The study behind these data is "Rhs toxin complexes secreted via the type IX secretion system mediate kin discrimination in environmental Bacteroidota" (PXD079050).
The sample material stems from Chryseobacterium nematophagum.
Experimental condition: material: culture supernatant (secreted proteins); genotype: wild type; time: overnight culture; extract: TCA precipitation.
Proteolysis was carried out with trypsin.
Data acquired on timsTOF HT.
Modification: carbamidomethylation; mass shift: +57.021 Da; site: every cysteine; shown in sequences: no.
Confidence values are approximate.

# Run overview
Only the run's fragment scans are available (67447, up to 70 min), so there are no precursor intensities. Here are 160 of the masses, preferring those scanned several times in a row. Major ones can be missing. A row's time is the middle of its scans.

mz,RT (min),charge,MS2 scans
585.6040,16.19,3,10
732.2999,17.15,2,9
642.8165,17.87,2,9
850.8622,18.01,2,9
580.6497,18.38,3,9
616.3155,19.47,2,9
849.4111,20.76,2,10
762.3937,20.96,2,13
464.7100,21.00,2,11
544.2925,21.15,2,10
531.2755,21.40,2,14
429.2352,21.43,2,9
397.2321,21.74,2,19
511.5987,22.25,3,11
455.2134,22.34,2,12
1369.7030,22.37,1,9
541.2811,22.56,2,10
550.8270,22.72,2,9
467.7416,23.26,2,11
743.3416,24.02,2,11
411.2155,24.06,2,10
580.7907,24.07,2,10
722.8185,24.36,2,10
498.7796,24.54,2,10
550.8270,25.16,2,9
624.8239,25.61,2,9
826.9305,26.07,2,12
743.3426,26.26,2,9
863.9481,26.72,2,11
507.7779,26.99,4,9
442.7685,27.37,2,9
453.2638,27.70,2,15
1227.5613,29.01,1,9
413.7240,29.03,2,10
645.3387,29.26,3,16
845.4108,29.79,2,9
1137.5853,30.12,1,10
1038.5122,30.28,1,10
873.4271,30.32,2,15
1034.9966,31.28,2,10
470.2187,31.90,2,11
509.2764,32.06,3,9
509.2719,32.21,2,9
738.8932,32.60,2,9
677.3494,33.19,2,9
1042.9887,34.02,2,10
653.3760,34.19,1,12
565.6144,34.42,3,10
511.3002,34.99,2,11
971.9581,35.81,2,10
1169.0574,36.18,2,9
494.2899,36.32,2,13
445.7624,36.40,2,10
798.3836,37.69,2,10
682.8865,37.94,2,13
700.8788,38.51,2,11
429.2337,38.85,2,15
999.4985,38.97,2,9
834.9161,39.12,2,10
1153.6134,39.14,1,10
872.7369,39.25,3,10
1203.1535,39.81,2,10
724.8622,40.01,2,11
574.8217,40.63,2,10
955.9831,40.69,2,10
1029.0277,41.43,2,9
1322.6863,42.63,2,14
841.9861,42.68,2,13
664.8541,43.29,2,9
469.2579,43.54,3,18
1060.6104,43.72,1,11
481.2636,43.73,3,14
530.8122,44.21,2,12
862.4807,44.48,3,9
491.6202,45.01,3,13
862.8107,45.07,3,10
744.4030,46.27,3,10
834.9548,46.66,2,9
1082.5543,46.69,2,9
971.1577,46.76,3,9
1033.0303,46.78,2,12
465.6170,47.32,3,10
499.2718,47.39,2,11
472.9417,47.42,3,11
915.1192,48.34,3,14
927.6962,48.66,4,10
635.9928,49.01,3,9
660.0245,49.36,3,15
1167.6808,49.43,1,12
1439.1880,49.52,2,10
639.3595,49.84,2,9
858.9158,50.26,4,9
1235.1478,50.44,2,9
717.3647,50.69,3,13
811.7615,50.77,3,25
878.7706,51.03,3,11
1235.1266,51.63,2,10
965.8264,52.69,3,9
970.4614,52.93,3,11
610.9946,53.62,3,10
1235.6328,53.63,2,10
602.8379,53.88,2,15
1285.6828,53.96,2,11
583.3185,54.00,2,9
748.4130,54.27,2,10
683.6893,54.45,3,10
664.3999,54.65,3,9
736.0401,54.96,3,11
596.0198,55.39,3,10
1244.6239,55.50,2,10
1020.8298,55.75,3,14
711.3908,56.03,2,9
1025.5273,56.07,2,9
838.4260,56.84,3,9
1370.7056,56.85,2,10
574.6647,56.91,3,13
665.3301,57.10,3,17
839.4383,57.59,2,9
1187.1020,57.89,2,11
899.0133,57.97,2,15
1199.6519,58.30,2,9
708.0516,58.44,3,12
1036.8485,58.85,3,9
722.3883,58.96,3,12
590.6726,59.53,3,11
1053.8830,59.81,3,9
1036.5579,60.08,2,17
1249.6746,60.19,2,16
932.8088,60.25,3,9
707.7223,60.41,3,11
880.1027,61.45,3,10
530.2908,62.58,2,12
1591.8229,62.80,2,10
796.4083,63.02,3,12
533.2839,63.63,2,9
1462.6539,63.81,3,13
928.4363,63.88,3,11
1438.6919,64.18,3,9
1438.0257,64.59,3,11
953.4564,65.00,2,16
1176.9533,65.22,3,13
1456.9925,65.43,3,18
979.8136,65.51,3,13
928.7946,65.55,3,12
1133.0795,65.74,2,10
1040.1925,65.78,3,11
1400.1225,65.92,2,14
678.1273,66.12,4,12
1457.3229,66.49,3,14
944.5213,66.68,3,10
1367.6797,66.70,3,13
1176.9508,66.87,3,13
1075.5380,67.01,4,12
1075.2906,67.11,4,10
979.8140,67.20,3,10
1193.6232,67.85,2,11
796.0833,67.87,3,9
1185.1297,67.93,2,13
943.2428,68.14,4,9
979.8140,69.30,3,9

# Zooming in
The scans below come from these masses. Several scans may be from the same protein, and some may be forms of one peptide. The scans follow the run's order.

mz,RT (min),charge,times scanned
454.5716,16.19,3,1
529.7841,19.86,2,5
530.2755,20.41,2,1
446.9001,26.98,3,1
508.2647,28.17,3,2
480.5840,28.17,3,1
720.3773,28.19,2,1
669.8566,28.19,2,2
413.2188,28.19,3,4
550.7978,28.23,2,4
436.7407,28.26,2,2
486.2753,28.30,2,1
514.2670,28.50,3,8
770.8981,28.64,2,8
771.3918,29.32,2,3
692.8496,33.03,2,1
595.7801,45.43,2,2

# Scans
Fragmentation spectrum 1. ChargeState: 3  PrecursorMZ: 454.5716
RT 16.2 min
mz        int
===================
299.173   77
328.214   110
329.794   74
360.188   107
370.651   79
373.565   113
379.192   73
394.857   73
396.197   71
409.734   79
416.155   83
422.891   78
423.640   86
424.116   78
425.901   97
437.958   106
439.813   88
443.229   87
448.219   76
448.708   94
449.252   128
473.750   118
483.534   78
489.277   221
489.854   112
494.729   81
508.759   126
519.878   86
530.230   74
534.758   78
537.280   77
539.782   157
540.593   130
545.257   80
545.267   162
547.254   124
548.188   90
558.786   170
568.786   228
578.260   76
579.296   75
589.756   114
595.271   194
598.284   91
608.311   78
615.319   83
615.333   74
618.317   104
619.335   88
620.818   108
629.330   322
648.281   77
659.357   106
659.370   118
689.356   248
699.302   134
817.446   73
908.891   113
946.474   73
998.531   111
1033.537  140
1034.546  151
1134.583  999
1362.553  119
Ions assigned: 1134.583 -> y10; 689.356 -> y6; 489.277 -> y4; 558.786 -> y10-H2O++; 1034.546 -> y9 M+1; 1033.537 -> y9; 508.759 -> y9-NH3++; 473.750 -> y8++; 618.317 -> y5; 545.257 -> b5; 608.311 -> b11++; 615.333 -> y11-H2O++; 817.446 -> y7
ID: NLTSEKAQ(deam)EGRK
Match confidence: high
Other candidates: nothing close
From: Fe-S-binding domain-containing protein (D1632_05255, A0A3M7LC55)

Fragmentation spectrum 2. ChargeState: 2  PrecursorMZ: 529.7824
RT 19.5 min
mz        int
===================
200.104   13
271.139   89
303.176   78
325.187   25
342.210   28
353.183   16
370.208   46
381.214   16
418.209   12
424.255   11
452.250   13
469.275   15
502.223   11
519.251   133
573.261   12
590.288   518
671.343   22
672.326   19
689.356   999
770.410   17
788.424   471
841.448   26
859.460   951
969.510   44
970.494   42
Ions assigned: 689.356 -> y7; 859.460 -> y9; 590.288 -> y6; 788.424 -> y8; 519.251 -> y5; 271.139 -> b3; 303.176 -> y3; 370.208 -> b4; 969.510 -> y10-H2O; 970.494 -> y10-NH3; 342.210 -> a4; 841.448 -> y9-H2O; 671.343 -> y7-H2O; 672.326 -> y7-NH3; 770.410 -> y8-H2O; 353.183 -> b4-NH3; 469.275 -> b5; 452.250 -> b5-NH3; 200.104 -> b2; 573.261 -> y6-NH3; 502.223 -> y5-NH3
ID: AQAVVATDGAR
Match confidence: high
Other candidates: nothing close
From: Zinc metalloprotease (D1632_04510, A0A3M7LD45)

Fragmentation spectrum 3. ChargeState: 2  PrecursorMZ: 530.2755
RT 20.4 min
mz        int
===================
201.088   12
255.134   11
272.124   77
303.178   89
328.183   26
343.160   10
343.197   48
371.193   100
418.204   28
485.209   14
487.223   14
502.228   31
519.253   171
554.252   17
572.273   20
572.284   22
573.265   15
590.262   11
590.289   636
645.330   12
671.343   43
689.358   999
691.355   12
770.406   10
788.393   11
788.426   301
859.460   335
Against scan 2, this peptide measures about 0.99 Da heavier. Recurring here: that scan's y3, y5, y6, y7, y8 and y9. Shifted by that mass: scan 2's b2 to 201.088, b3 to 272.124, b4 to 371.193.
Ions assigned: 689.358 -> y7; 590.289 -> y6; 859.460 -> y9; 788.426 -> y8; 519.253 -> y5; 371.193 -> b4; 303.178 -> y3; 272.124 -> b3; 343.197 -> a4; 671.343 -> y7-H2O; 502.228 -> y5-NH3; 418.204 -> y4; 572.273 -> y6-H2O; 573.265 -> y6-NH3; 201.088 -> b2
ID: AQ(deam)AVVATDGAR
Match confidence: high
Other candidates: nothing close
From: Zinc metalloprotease (D1632_04510, A0A3M7LD45)

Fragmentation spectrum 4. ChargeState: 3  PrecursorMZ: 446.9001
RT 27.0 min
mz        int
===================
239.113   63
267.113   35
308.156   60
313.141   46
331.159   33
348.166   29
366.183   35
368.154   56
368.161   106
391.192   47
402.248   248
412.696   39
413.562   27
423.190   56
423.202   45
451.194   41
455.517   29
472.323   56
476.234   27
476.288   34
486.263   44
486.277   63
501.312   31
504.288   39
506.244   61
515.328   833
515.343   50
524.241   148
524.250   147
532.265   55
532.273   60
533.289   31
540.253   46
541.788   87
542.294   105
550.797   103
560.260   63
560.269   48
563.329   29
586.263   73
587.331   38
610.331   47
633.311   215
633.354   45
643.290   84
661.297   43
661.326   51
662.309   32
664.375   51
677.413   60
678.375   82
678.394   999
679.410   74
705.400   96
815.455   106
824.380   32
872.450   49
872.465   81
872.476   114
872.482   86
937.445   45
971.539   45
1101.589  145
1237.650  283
Ions assigned: 678.394 -> y5; 515.328 -> y4; 1237.650 -> y10; 402.248 -> y3; 633.311 -> a6; 524.250 -> b5; 872.476 -> y7; 815.455 -> y6; 542.294 -> y9-H2O++ M+1; 550.797 -> y9++; 541.788 -> y9-H2O++; 643.290 -> b6-H2O; 486.277 -> y8++; 239.113 -> b2; 506.244 -> b5-H2O; 368.154 -> b3; 610.331 -> y10-H2O++; 937.445 -> b8; 423.202 -> internal HEVG; 971.539 -> y8; 661.297 -> b6; 412.696 -> b7++; 331.159 -> b6++; 824.380 -> b7
ID: THEVGHYLNLR
Match confidence: high
Other candidates: nothing close
From: Zinc metalloprotease (D1632_04510, A0A3M7LD45)

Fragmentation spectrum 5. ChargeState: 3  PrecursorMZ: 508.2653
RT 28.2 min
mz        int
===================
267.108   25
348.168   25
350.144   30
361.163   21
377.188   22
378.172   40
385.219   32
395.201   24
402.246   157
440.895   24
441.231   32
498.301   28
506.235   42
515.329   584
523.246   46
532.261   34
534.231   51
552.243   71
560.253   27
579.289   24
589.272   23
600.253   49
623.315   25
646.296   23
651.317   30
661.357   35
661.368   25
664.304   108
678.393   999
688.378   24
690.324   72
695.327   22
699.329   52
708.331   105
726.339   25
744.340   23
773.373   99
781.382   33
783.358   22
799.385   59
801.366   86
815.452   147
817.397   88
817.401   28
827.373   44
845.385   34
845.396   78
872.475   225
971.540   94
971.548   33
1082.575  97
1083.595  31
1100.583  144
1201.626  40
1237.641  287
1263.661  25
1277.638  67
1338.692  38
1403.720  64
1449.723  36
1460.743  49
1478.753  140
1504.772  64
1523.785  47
Ions assigned: 678.393 -> y5; 515.329 -> y4; 1237.641 -> y10; 872.475 -> y7; 402.246 -> y3; 815.452 -> y6; 1100.583 -> y9; 708.331 -> b7; 1082.575 -> y9-H2O; 971.540 -> y8; 817.397 -> a8; 690.324 -> b7-H2O; 552.243 -> b5; 1403.720 -> y12-H2O; 534.231 -> b5-H2O; 827.373 -> b8-H2O; 1338.692 -> y11; 845.385 -> b8; 385.219 -> y3-NH3; 498.301 -> y4-NH3; 267.108 -> internal HE; 661.368 -> y5-NH3
ID: TT(-h2o)THEVGHYLNLR
Match confidence: low
Other candidates: T(-h2o)TTHEVGHYLNLR (very low); TTT(-h2o)HEVGHYLNLR (very low)
From: Zinc metalloprotease (D1632_04510, A0A3M7LD45)

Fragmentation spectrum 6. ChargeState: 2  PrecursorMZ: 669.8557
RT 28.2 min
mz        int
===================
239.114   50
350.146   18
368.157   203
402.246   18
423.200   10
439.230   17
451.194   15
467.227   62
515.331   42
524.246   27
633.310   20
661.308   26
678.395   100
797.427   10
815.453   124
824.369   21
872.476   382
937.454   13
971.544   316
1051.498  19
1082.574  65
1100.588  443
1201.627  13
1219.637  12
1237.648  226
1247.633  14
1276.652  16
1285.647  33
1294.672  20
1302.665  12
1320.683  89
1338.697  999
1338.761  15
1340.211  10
Same neutral mass as scan 4, at another charge. Shared peaks include that scan's b8, y3, y4, y5, y6, y7, y8 and y10.
Ions assigned: 1338.697 -> parent; 1100.588 -> y9; 872.476 -> y7; 971.544 -> y8; 1237.648 -> y10; 368.157 -> b3; 815.453 -> y6; 678.395 -> y5; 1082.574 -> y9-H2O; 467.227 -> b4; 239.114 -> b2; 515.331 -> y4; 524.246 -> b5; 661.308 -> b6; 824.369 -> b7; 633.310 -> a6; 1051.498 -> b9; 402.246 -> y3; 350.146 -> b3-H2O; 439.230 -> a4; 937.454 -> b8; 1219.637 -> y10-H2O; 423.200 -> internal HEVG
ID: THEVGHYLNLR
Match confidence: high
Other candidates: nothing close
From: Zinc metalloprotease (D1632_04510, A0A3M7LD45)

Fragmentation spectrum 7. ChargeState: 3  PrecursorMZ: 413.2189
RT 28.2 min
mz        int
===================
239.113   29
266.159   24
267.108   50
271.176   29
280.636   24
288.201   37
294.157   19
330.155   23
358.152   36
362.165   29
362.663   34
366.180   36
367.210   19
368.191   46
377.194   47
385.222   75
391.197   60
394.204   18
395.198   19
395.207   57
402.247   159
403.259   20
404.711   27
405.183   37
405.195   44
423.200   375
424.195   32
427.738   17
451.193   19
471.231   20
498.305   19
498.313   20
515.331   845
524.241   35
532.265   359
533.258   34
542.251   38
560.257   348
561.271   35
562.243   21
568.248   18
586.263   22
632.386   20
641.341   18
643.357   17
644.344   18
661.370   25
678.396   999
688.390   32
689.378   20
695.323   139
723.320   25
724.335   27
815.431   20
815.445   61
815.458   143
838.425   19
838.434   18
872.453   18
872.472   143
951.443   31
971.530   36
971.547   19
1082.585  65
Against scan 4, this peptide measures about 101.04 Da lighter. Shared peaks include that scan's y3, y4, y5, y6, y7 and y8. Shifted by that mass, divided by the ion's charge: that scan's b3 to 267.108 (b2 here), b5 to 423.200 (b4 here), b6 to 560.257 (b5 here), b6++ to 280.636 (b5++ here), b7 to 723.320 (b6 here).
Ions assigned: 678.396 -> y5; 515.331 -> y4; 423.200 -> b4; 532.265 -> b9++; 560.257 -> b5; 402.247 -> y3; 815.458 -> y6; 872.472 -> y7; 695.323 -> a6; 385.222 -> y3-NH3; 1082.585 -> y9-H2O; 391.197 -> internal YLN; 395.207 -> a4; 267.108 -> b2; 542.251 -> b5-H2O; 405.183 -> b4-H2O; 288.201 -> y2; 358.152 -> internal GHY; 366.180 -> b3; 271.176 -> y2-NH3; 239.113 -> a2; 362.165 -> b6++; 661.370 -> y5-NH3; 723.320 -> b6; 280.636 -> b5++; 294.157 -> internal VGH; 498.305 -> y4-NH3; 971.547 -> y8
ID: HEVGHYLNLR
Match confidence: high
Other candidates: nothing close
From: Zinc metalloprotease (D1632_04510, A0A3M7LD45)

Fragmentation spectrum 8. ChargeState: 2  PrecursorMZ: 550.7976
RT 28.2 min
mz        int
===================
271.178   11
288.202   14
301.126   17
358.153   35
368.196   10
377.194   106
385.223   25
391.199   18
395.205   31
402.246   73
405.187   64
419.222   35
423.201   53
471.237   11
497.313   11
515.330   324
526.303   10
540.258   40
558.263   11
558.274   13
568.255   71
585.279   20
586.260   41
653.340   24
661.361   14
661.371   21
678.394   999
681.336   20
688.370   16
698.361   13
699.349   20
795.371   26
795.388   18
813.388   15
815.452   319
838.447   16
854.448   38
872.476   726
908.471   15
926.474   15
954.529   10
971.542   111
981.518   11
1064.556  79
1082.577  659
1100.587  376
Relative to scan 7, this peptide measures about 137.05 Da lighter. Shared peaks include scan 7's y2, y3, y4, y5, y6, y7 and y8. Moved by the same mass: that scan's b5 to 423.201 (b4 here), b6 to 586.260 (b5 here).
Ions assigned: 678.394 -> y5; 872.476 -> y7; 1100.587 -> parent; 515.330 -> y4; 815.452 -> y6; 971.542 -> y8; 402.246 -> y3; 568.255 -> b5-H2O; 405.187 -> b4-H2O; 423.201 -> b4; 586.260 -> b5; 358.153 -> internal GHY; 395.205 -> a4; 795.371 -> b7-H2O; 385.223 -> y3-NH3; 661.371 -> y5-NH3; 699.349 -> b6; 681.336 -> b6-H2O; 391.199 -> internal YLN; 926.474 -> b8; 908.471 -> b8-H2O; 813.388 -> b7; 288.202 -> y2; 471.237 -> internal GHYL; 271.178 -> y2-NH3; 558.263 -> a5
ID: EVGHYLNLR
Match confidence: high
Other candidates: nothing close
From: Zinc metalloprotease (D1632_04510, A0A3M7LD45)

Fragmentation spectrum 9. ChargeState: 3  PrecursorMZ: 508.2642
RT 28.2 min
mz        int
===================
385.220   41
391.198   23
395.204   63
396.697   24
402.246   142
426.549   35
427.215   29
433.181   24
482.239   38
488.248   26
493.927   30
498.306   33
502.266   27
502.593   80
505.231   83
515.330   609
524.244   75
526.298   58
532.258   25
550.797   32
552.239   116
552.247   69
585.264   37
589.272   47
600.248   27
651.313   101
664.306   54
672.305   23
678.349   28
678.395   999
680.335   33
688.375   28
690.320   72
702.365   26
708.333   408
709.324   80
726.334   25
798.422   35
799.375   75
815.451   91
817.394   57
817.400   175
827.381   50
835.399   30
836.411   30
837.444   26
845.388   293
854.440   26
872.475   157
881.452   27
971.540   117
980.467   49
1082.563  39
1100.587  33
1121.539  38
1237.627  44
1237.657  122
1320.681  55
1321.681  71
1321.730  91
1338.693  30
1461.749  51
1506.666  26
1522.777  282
Ions assigned: 678.395 -> y5; 515.330 -> y4; 708.333 -> b7; 845.388 -> b8; 1522.777 -> parent; 872.475 -> y7; 402.246 -> y3; 971.540 -> y8; 552.239 -> b5; 651.313 -> b6; 815.451 -> y6; 502.593 -> parent-NH3+++; 524.244 -> a5; 690.320 -> b7-H2O; 1321.681 -> y11-H2O M+1; 817.394 -> a8; 1320.681 -> y11-H2O; 827.381 -> b8-H2O; 385.220 -> y3-NH3; 1121.539 -> b10; 798.422 -> y6-NH3; 498.306 -> y4-NH3; 680.335 -> a7; 1100.587 -> y9; 550.797 -> y9++; 1338.693 -> y11; 391.198 -> internal YLN
ID: T(-h2o)TTHEVGHYLNLR
Match confidence: very low
Other candidates: TT(-h2o)THEVGHYLNLR (very low); TTT(-h2o)HEVGHYLNLR (very low)
From: Zinc metalloprotease (D1632_04510, A0A3M7LD45)

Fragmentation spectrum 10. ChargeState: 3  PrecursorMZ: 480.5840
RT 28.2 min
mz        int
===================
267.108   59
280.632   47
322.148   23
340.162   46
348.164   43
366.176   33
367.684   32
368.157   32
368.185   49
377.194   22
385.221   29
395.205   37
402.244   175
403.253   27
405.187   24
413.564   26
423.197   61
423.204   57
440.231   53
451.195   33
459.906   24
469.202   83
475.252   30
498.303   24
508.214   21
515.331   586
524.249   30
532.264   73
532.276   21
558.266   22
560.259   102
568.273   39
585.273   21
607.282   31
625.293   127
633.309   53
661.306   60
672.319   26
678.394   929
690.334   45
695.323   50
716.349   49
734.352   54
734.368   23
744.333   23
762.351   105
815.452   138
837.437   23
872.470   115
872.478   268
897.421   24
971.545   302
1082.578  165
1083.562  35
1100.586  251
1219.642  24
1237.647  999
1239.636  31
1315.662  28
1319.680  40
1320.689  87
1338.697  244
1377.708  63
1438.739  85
Against scan 6, the neutral mass is about 101.03 Da heavier. Recurring here: that scan's y3, y4, y5, y6, y7, y8, y9 and y10. Shifted by that mass: that scan's b3 to 469.202 (b4 here), b4 to 568.273 (b5 here), b5 to 625.293 (b6 here), b6 to 762.351 (b7 here).
Ions assigned: 1237.647 -> y10; 678.394 -> y5; 515.331 -> y4; 971.545 -> y8; 872.478 -> y7; 1100.586 -> y9; 1338.697 -> y11; 402.244 -> y3; 1082.578 -> y9-H2O; 815.452 -> y6; 625.293 -> b6; 762.351 -> b7; 1320.689 -> y11-H2O; 469.202 -> b4; 423.197 -> internal HEVG; 267.108 -> internal HE; 340.162 -> b3; 568.273 -> b5; 1083.562 -> y9-NH3; 451.195 -> b4-H2O; 366.176 -> internal HEV; 368.157 -> internal THE; 607.282 -> b6-H2O; 385.221 -> y3-NH3; 498.303 -> y4-NH3; 1219.642 -> y10-H2O; 322.148 -> b3-H2O
ID: TTHEVGHYLNLR
Match confidence: high
Other candidates: nothing close
From: Zinc metalloprotease (D1632_04510, A0A3M7LD45)

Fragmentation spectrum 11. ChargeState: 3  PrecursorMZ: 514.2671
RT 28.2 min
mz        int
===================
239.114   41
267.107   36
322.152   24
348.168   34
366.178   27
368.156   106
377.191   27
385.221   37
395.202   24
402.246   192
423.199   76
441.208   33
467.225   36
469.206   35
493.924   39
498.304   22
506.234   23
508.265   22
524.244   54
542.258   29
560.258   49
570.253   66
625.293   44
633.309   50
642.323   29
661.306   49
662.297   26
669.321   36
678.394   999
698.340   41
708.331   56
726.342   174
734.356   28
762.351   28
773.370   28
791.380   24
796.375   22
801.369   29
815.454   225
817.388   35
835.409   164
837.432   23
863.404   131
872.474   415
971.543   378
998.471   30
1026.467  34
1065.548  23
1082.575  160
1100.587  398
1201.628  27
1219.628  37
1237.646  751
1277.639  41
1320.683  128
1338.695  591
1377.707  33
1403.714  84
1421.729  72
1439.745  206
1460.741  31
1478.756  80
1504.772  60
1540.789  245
Against scan 10, this peptide measures about 101.05 Da heavier. The peaks in common include that scan's y3, y5, y6, y7, y8, y9, y10 and y11. Moved by the same mass: scan 10's b3 to 441.208 (b4 here), b4 to 570.253 (b5 here), b5 to 669.321 (b6 here), b6 to 726.342 (b7 here), b7 to 863.404 (b8 here).
Ions assigned: 678.394 -> y5; 1237.646 -> y10; 1338.695 -> y11; 872.474 -> y7; 1100.587 -> y9; 971.543 -> y8; 1540.789 -> parent; 815.454 -> y6; 1439.745 -> y12; 402.246 -> y3; 726.342 -> b7; 835.409 -> a8; 1082.575 -> y9-H2O; 863.404 -> b8; 1320.683 -> y11-H2O; 368.156 -> internal THE; 423.199 -> b4-H2O; 1421.729 -> y12-H2O; 570.253 -> b5; 708.331 -> b7-H2O; 239.114 -> internal TH; 1219.628 -> y10-H2O; 385.221 -> y3-NH3; 267.107 -> internal HE; 669.321 -> b6; 467.225 -> internal THEV; 469.206 -> internal TTHE; 348.168 -> internal HEV-H2O; 1026.467 -> b9; 441.208 -> b4; 998.471 -> a9; 542.258 -> a5; 366.178 -> internal HEV; 508.265 -> parent-H2O+++; 498.304 -> y4-NH3
ID: TTTHEVGHYLNLR
Match confidence: high
Other candidates: nothing close
From: Zinc metalloprotease (D1632_04510, A0A3M7LD45)

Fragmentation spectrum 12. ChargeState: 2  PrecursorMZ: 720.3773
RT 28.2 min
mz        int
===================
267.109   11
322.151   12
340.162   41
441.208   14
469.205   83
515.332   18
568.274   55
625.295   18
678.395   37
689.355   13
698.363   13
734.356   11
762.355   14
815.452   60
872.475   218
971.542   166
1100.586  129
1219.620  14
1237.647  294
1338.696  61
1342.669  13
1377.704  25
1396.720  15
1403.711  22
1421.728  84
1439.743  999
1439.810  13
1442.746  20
The same neutral mass as scan 10, at another charge and at about the same time. Recurring here: that scan's y4, y5, y6, y7, y8, y9, y10 and y11.
Ions assigned: 1439.743 -> parent; 1237.647 -> y10; 872.475 -> y7; 971.542 -> y8; 1100.586 -> y9; 469.205 -> b4; 1338.696 -> y11; 815.452 -> y6; 568.274 -> b5; 340.162 -> b3; 678.395 -> y5; 625.295 -> b6; 515.332 -> y4; 441.208 -> a4; 762.355 -> b7; 322.151 -> b3-H2O; 734.356 -> a7; 267.109 -> internal HE
ID: TTHEVGHYLNLR
Match confidence: high
Other candidates: nothing close
From: Zinc metalloprotease (D1632_04510, A0A3M7LD45)

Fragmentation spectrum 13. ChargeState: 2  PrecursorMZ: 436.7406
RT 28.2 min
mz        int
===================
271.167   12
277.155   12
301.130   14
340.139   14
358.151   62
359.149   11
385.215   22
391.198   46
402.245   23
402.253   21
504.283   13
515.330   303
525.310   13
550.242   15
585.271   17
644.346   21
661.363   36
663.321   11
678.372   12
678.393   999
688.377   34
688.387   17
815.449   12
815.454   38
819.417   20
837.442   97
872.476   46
Relative to scan 8, the neutral mass is about 228.11 Da lighter. Shared peaks include scan 8's y3, y4, y5 and y6. Moved by the same mass: scan 8's b5 to 358.151 (b3 here).
Ions assigned: 678.393 -> y5; 515.330 -> y4; 358.151 -> b3; 872.476 -> parent; 391.198 -> internal YLN; 815.454 -> y6; 661.363 -> y5-NH3; 402.245 -> y3; 385.215 -> y3-NH3; 301.130 -> internal HY; 340.139 -> b3-H2O; 504.283 -> internal YLNL; 277.155 -> internal YL
ID: GHYLNLR
Match confidence: high
Other candidates: nothing close
From: Zinc metalloprotease (D1632_04510, A0A3M7LD45)

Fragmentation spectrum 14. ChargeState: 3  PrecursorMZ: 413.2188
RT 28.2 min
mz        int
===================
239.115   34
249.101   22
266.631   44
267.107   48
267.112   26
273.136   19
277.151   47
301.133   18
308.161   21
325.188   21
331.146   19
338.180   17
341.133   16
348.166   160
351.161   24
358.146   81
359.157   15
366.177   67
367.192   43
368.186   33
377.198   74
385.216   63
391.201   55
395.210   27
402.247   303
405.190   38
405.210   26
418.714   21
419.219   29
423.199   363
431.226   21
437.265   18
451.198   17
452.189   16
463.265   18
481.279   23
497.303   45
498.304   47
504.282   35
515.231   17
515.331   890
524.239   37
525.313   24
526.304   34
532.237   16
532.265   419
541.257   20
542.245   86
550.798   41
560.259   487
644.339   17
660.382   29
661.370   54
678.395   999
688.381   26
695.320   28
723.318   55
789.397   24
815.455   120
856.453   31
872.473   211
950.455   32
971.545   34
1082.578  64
Same precursor as scan 7 and at about the same time. Shared peaks include that scan's b6, b9++, y3, y4, y5, y6, y7 and y8.
Ions assigned: 678.395 -> y5; 515.331 -> y4; 560.259 -> b5; 532.265 -> b9++; 423.199 -> b4; 402.247 -> y3; 872.473 -> y7; 348.166 -> b3-H2O; 815.455 -> y6; 542.245 -> b5-H2O; 366.177 -> b3; 1082.578 -> y9-H2O; 385.216 -> y3-NH3; 723.318 -> b6; 391.201 -> internal YLN; 661.370 -> y5-NH3; 267.107 -> b2; 498.304 -> y4-NH3; 550.798 -> y9++; 405.190 -> b4-H2O; 504.282 -> internal YLNL; 239.115 -> a2; 971.545 -> y8; 950.455 -> b8; 249.101 -> b2-H2O; 418.714 -> b7++; 338.180 -> a3
ID: HEVGHYLNLR
Match confidence: high
Other candidates: nothing close
From: Zinc metalloprotease (D1632_04510, A0A3M7LD45)

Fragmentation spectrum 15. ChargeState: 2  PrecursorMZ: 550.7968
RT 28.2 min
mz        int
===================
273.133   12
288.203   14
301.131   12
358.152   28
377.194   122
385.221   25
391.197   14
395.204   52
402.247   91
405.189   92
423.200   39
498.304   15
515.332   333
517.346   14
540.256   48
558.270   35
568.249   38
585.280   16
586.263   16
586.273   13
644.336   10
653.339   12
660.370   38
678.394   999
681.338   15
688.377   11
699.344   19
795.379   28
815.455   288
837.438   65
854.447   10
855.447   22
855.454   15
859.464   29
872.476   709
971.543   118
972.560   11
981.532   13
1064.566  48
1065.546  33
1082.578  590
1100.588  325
The same precursor as scan 8 and at about the same time. Shared peaks include scan 8's b6, y2, y3, y4, y5, y6, y7 and y8.
Ions assigned: 678.394 -> y5; 872.476 -> y7; 515.332 -> y4; 1100.588 -> parent; 815.455 -> y6; 971.543 -> y8; 405.189 -> b4-H2O; 402.247 -> y3; 395.204 -> a4; 423.200 -> b4; 568.249 -> b5-H2O; 558.270 -> a5; 795.379 -> b7-H2O; 358.152 -> internal GHY; 385.221 -> y3-NH3; 855.447 -> y7-NH3; 699.344 -> b6; 586.263 -> b5; 498.304 -> y4-NH3; 681.338 -> b6-H2O; 288.203 -> y2; 391.197 -> internal YLN; 301.131 -> internal HY; 273.133 -> internal HY-CO
ID: EVGHYLNLR
Match confidence: high
Other candidates: nothing close
From: Zinc metalloprotease (D1632_04510, A0A3M7LD45)

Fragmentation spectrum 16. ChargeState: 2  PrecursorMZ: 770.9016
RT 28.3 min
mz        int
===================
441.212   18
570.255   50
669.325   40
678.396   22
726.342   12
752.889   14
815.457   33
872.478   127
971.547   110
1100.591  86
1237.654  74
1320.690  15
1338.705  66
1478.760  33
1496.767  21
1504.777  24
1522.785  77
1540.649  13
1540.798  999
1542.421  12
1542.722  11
Same neutral mass as scan 11, at another charge and at about the same time. Recurring here: scan 11's b7, y5, y6, y7, y8, y9, y10 and y11.
Ions assigned: 1540.798 -> parent; 872.478 -> y7; 971.547 -> y8; 1100.591 -> y9; 1237.654 -> y10; 1338.705 -> y11; 570.255 -> b5; 669.325 -> b6; 815.457 -> y6; 678.396 -> y5; 441.212 -> b4; 1320.690 -> y11-H2O; 726.342 -> b7
ID: TTTHEVGHYLNLR
Match confidence: high
Other candidates: nothing close
From: Zinc metalloprotease (D1632_04510, A0A3M7LD45)

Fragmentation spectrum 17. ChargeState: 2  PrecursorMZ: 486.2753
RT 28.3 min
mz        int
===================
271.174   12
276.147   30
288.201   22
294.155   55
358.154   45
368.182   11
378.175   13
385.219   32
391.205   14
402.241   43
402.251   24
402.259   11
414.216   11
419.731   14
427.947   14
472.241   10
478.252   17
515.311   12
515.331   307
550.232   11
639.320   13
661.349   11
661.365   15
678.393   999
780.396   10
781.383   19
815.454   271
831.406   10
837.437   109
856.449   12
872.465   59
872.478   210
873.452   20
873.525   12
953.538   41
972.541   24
Relative to scan 13, the neutral mass is about 99.07 Da heavier. The peaks in common include scan 13's y3, y4, y5 and y6.
Ions assigned: 678.393 -> y5; 515.331 -> y4; 815.454 -> y6; 872.478 -> y7; 294.155 -> b3; 358.154 -> internal GHY; 402.241 -> y3; 385.219 -> y3-NH3; 276.147 -> b3-H2O; 288.201 -> y2; 661.365 -> y5-NH3; 271.174 -> y2-NH3; 414.216 -> internal HYL; 780.396 -> b7-NH3
ID: VGHYLNLR
Match confidence: high
Other candidates: nothing close
From: Zinc metalloprotease (D1632_04510, A0A3M7LD45)

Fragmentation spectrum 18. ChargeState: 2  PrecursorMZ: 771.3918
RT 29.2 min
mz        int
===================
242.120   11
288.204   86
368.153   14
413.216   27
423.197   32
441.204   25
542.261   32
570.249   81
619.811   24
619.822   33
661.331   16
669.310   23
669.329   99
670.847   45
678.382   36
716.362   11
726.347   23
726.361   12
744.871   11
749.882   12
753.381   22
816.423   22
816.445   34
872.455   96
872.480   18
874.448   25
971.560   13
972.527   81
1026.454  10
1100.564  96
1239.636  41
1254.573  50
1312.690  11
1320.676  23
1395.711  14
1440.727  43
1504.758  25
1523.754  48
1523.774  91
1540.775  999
Against scan 16, the neutral mass is about 0.98 Da heavier. The peaks in common include scan 16's b4, b5, b6 and b7. Moved by the same mass: scan 16's y6 to 816.445, y8 to 972.527.
Ions assigned: 669.329 -> b6; 288.204 -> y2; 972.527 -> y8; 570.249 -> b5; 1254.573 -> b11; 1440.727 -> y12; 816.445 -> y6; 619.822 -> y10++; 542.261 -> a5; 423.197 -> b4-H2O; 413.216 -> a4; 441.204 -> b4; 726.347 -> b7; 661.331 -> y11-H2O++; 1026.454 -> b9
ID: TTTHEVGHYLN(deam)LR
Match confidence: high
Other candidates: nothing close
From: Zinc metalloprotease (D1632_04510, A0A3M7LD45)

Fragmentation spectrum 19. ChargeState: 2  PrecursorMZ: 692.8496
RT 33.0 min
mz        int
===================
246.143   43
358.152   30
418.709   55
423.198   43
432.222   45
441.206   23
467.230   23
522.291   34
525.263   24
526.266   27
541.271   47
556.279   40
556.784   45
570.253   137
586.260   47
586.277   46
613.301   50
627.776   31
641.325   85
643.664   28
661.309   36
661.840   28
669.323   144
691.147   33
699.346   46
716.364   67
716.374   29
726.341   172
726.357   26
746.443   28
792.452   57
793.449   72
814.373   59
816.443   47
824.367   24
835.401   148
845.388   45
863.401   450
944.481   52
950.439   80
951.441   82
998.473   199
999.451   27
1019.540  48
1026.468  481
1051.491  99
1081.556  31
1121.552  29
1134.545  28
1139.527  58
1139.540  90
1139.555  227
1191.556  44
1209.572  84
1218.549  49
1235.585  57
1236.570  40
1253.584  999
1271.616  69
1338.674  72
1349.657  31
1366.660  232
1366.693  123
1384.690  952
Compared with scan 11, the neutral mass is about 156.09 Da lighter. Shared peaks include scan 11's b4, b5, b6, b7, b8 and b9. Shifted by that mass: scan 11's y5 to 522.291 (y4 here), y7 to 716.374 (y6 here), y9 to 944.481 (y8 here), y10 to 1081.556 (y9 here).
Ions assigned: 1253.584 -> b11; 1384.690 -> parent; 1026.468 -> b9; 863.401 -> b8; 1139.555 -> b10; 998.473 -> a9; 726.341 -> b7; 835.401 -> a8; 669.323 -> b6; 570.253 -> b5; 641.325 -> a6; 1235.585 -> b11-H2O; 944.481 -> y8; 541.271 -> y9++; 699.346 -> y6-NH3; 845.388 -> b8-H2O; 423.198 -> b4-H2O; 246.143 -> y2; 1236.570 -> b11-NH3; 522.291 -> y4; 1081.556 -> y9; 358.152 -> internal GHY; 1121.552 -> b10-H2O; 716.374 -> y6; 441.206 -> b4
ID: TTTHEVGHYLNL
Match confidence: high
Other candidates: nothing close
From: Zinc metalloprotease (D1632_04510, A0A3M7LD45)

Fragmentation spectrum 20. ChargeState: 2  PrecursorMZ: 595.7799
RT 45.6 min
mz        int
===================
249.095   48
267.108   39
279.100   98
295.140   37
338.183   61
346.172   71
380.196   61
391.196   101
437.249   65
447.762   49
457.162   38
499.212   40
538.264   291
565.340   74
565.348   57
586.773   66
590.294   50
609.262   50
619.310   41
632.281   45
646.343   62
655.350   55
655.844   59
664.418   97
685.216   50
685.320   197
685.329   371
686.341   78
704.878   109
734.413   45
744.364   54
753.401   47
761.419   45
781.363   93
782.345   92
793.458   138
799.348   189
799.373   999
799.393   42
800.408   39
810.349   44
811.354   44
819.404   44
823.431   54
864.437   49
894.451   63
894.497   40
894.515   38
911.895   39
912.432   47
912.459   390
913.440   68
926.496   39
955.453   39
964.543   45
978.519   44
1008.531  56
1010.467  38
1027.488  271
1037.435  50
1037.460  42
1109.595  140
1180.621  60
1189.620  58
Ions assigned: none made
ID: unassigned
A peptide near this m/z would explain some peaks: EHLVEATNTEVKVYR (3+), giving 267.108 -> b2; 338.183 -> y2; 380.196 -> b3; 437.249 -> y3; 565.348 -> y4; 664.418 -> y5; 793.458 -> y6; 1109.595 -> y9

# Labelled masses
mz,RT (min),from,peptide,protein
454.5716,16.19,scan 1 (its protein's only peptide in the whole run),NLTSEKAQ(deam)EGRK,Fe-S-binding domain-containing protein (A0A3M7LC55) (rests on one peptide)
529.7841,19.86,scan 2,AQAVVATDGAR,Zinc metalloprotease (A0A3M7LD45)
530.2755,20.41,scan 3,AQ(deam)AVVATDGAR,Zinc metalloprotease (A0A3M7LD45)
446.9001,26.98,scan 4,THEVGHYLNLR,Zinc metalloprotease (A0A3M7LD45)
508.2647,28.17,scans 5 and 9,TT(-h2o)THEVGHYLNLR (site uncertain),Zinc metalloprotease (A0A3M7LD45)
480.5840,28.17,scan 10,TTHEVGHYLNLR,Zinc metalloprotease (A0A3M7LD45)
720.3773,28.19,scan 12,TTHEVGHYLNLR,Zinc metalloprotease (A0A3M7LD45)
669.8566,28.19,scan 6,THEVGHYLNLR,Zinc metalloprotease (A0A3M7LD45)
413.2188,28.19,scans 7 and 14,HEVGHYLNLR,Zinc metalloprotease (A0A3M7LD45)
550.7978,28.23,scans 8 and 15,EVGHYLNLR,Zinc metalloprotease (A0A3M7LD45)
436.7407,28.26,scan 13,GHYLNLR,Zinc metalloprotease (A0A3M7LD45)
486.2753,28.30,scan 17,VGHYLNLR,Zinc metalloprotease (A0A3M7LD45)
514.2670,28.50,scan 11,TTTHEVGHYLNLR,Zinc metalloprotease (A0A3M7LD45)
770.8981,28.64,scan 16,TTTHEVGHYLNLR,Zinc metalloprotease (A0A3M7LD45)
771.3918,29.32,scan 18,TTTHEVGHYLN(deam)LR,Zinc metalloprotease (A0A3M7LD45)
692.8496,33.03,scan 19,TTTHEVGHYLNL,Zinc metalloprotease (A0A3M7LD45)
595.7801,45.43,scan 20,unassigned,-

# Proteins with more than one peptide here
- Scans 2, 3, 4, 5, 6, 7, 8, 9, 10, 11, 12, 13, 14, 15, 16, 17, 18 and 19: 9 peptides of Zinc metalloprotease (D1632_04510, A0A3M7LD45). These scans cover residues 236-248 and 315-325 of its 330 residues.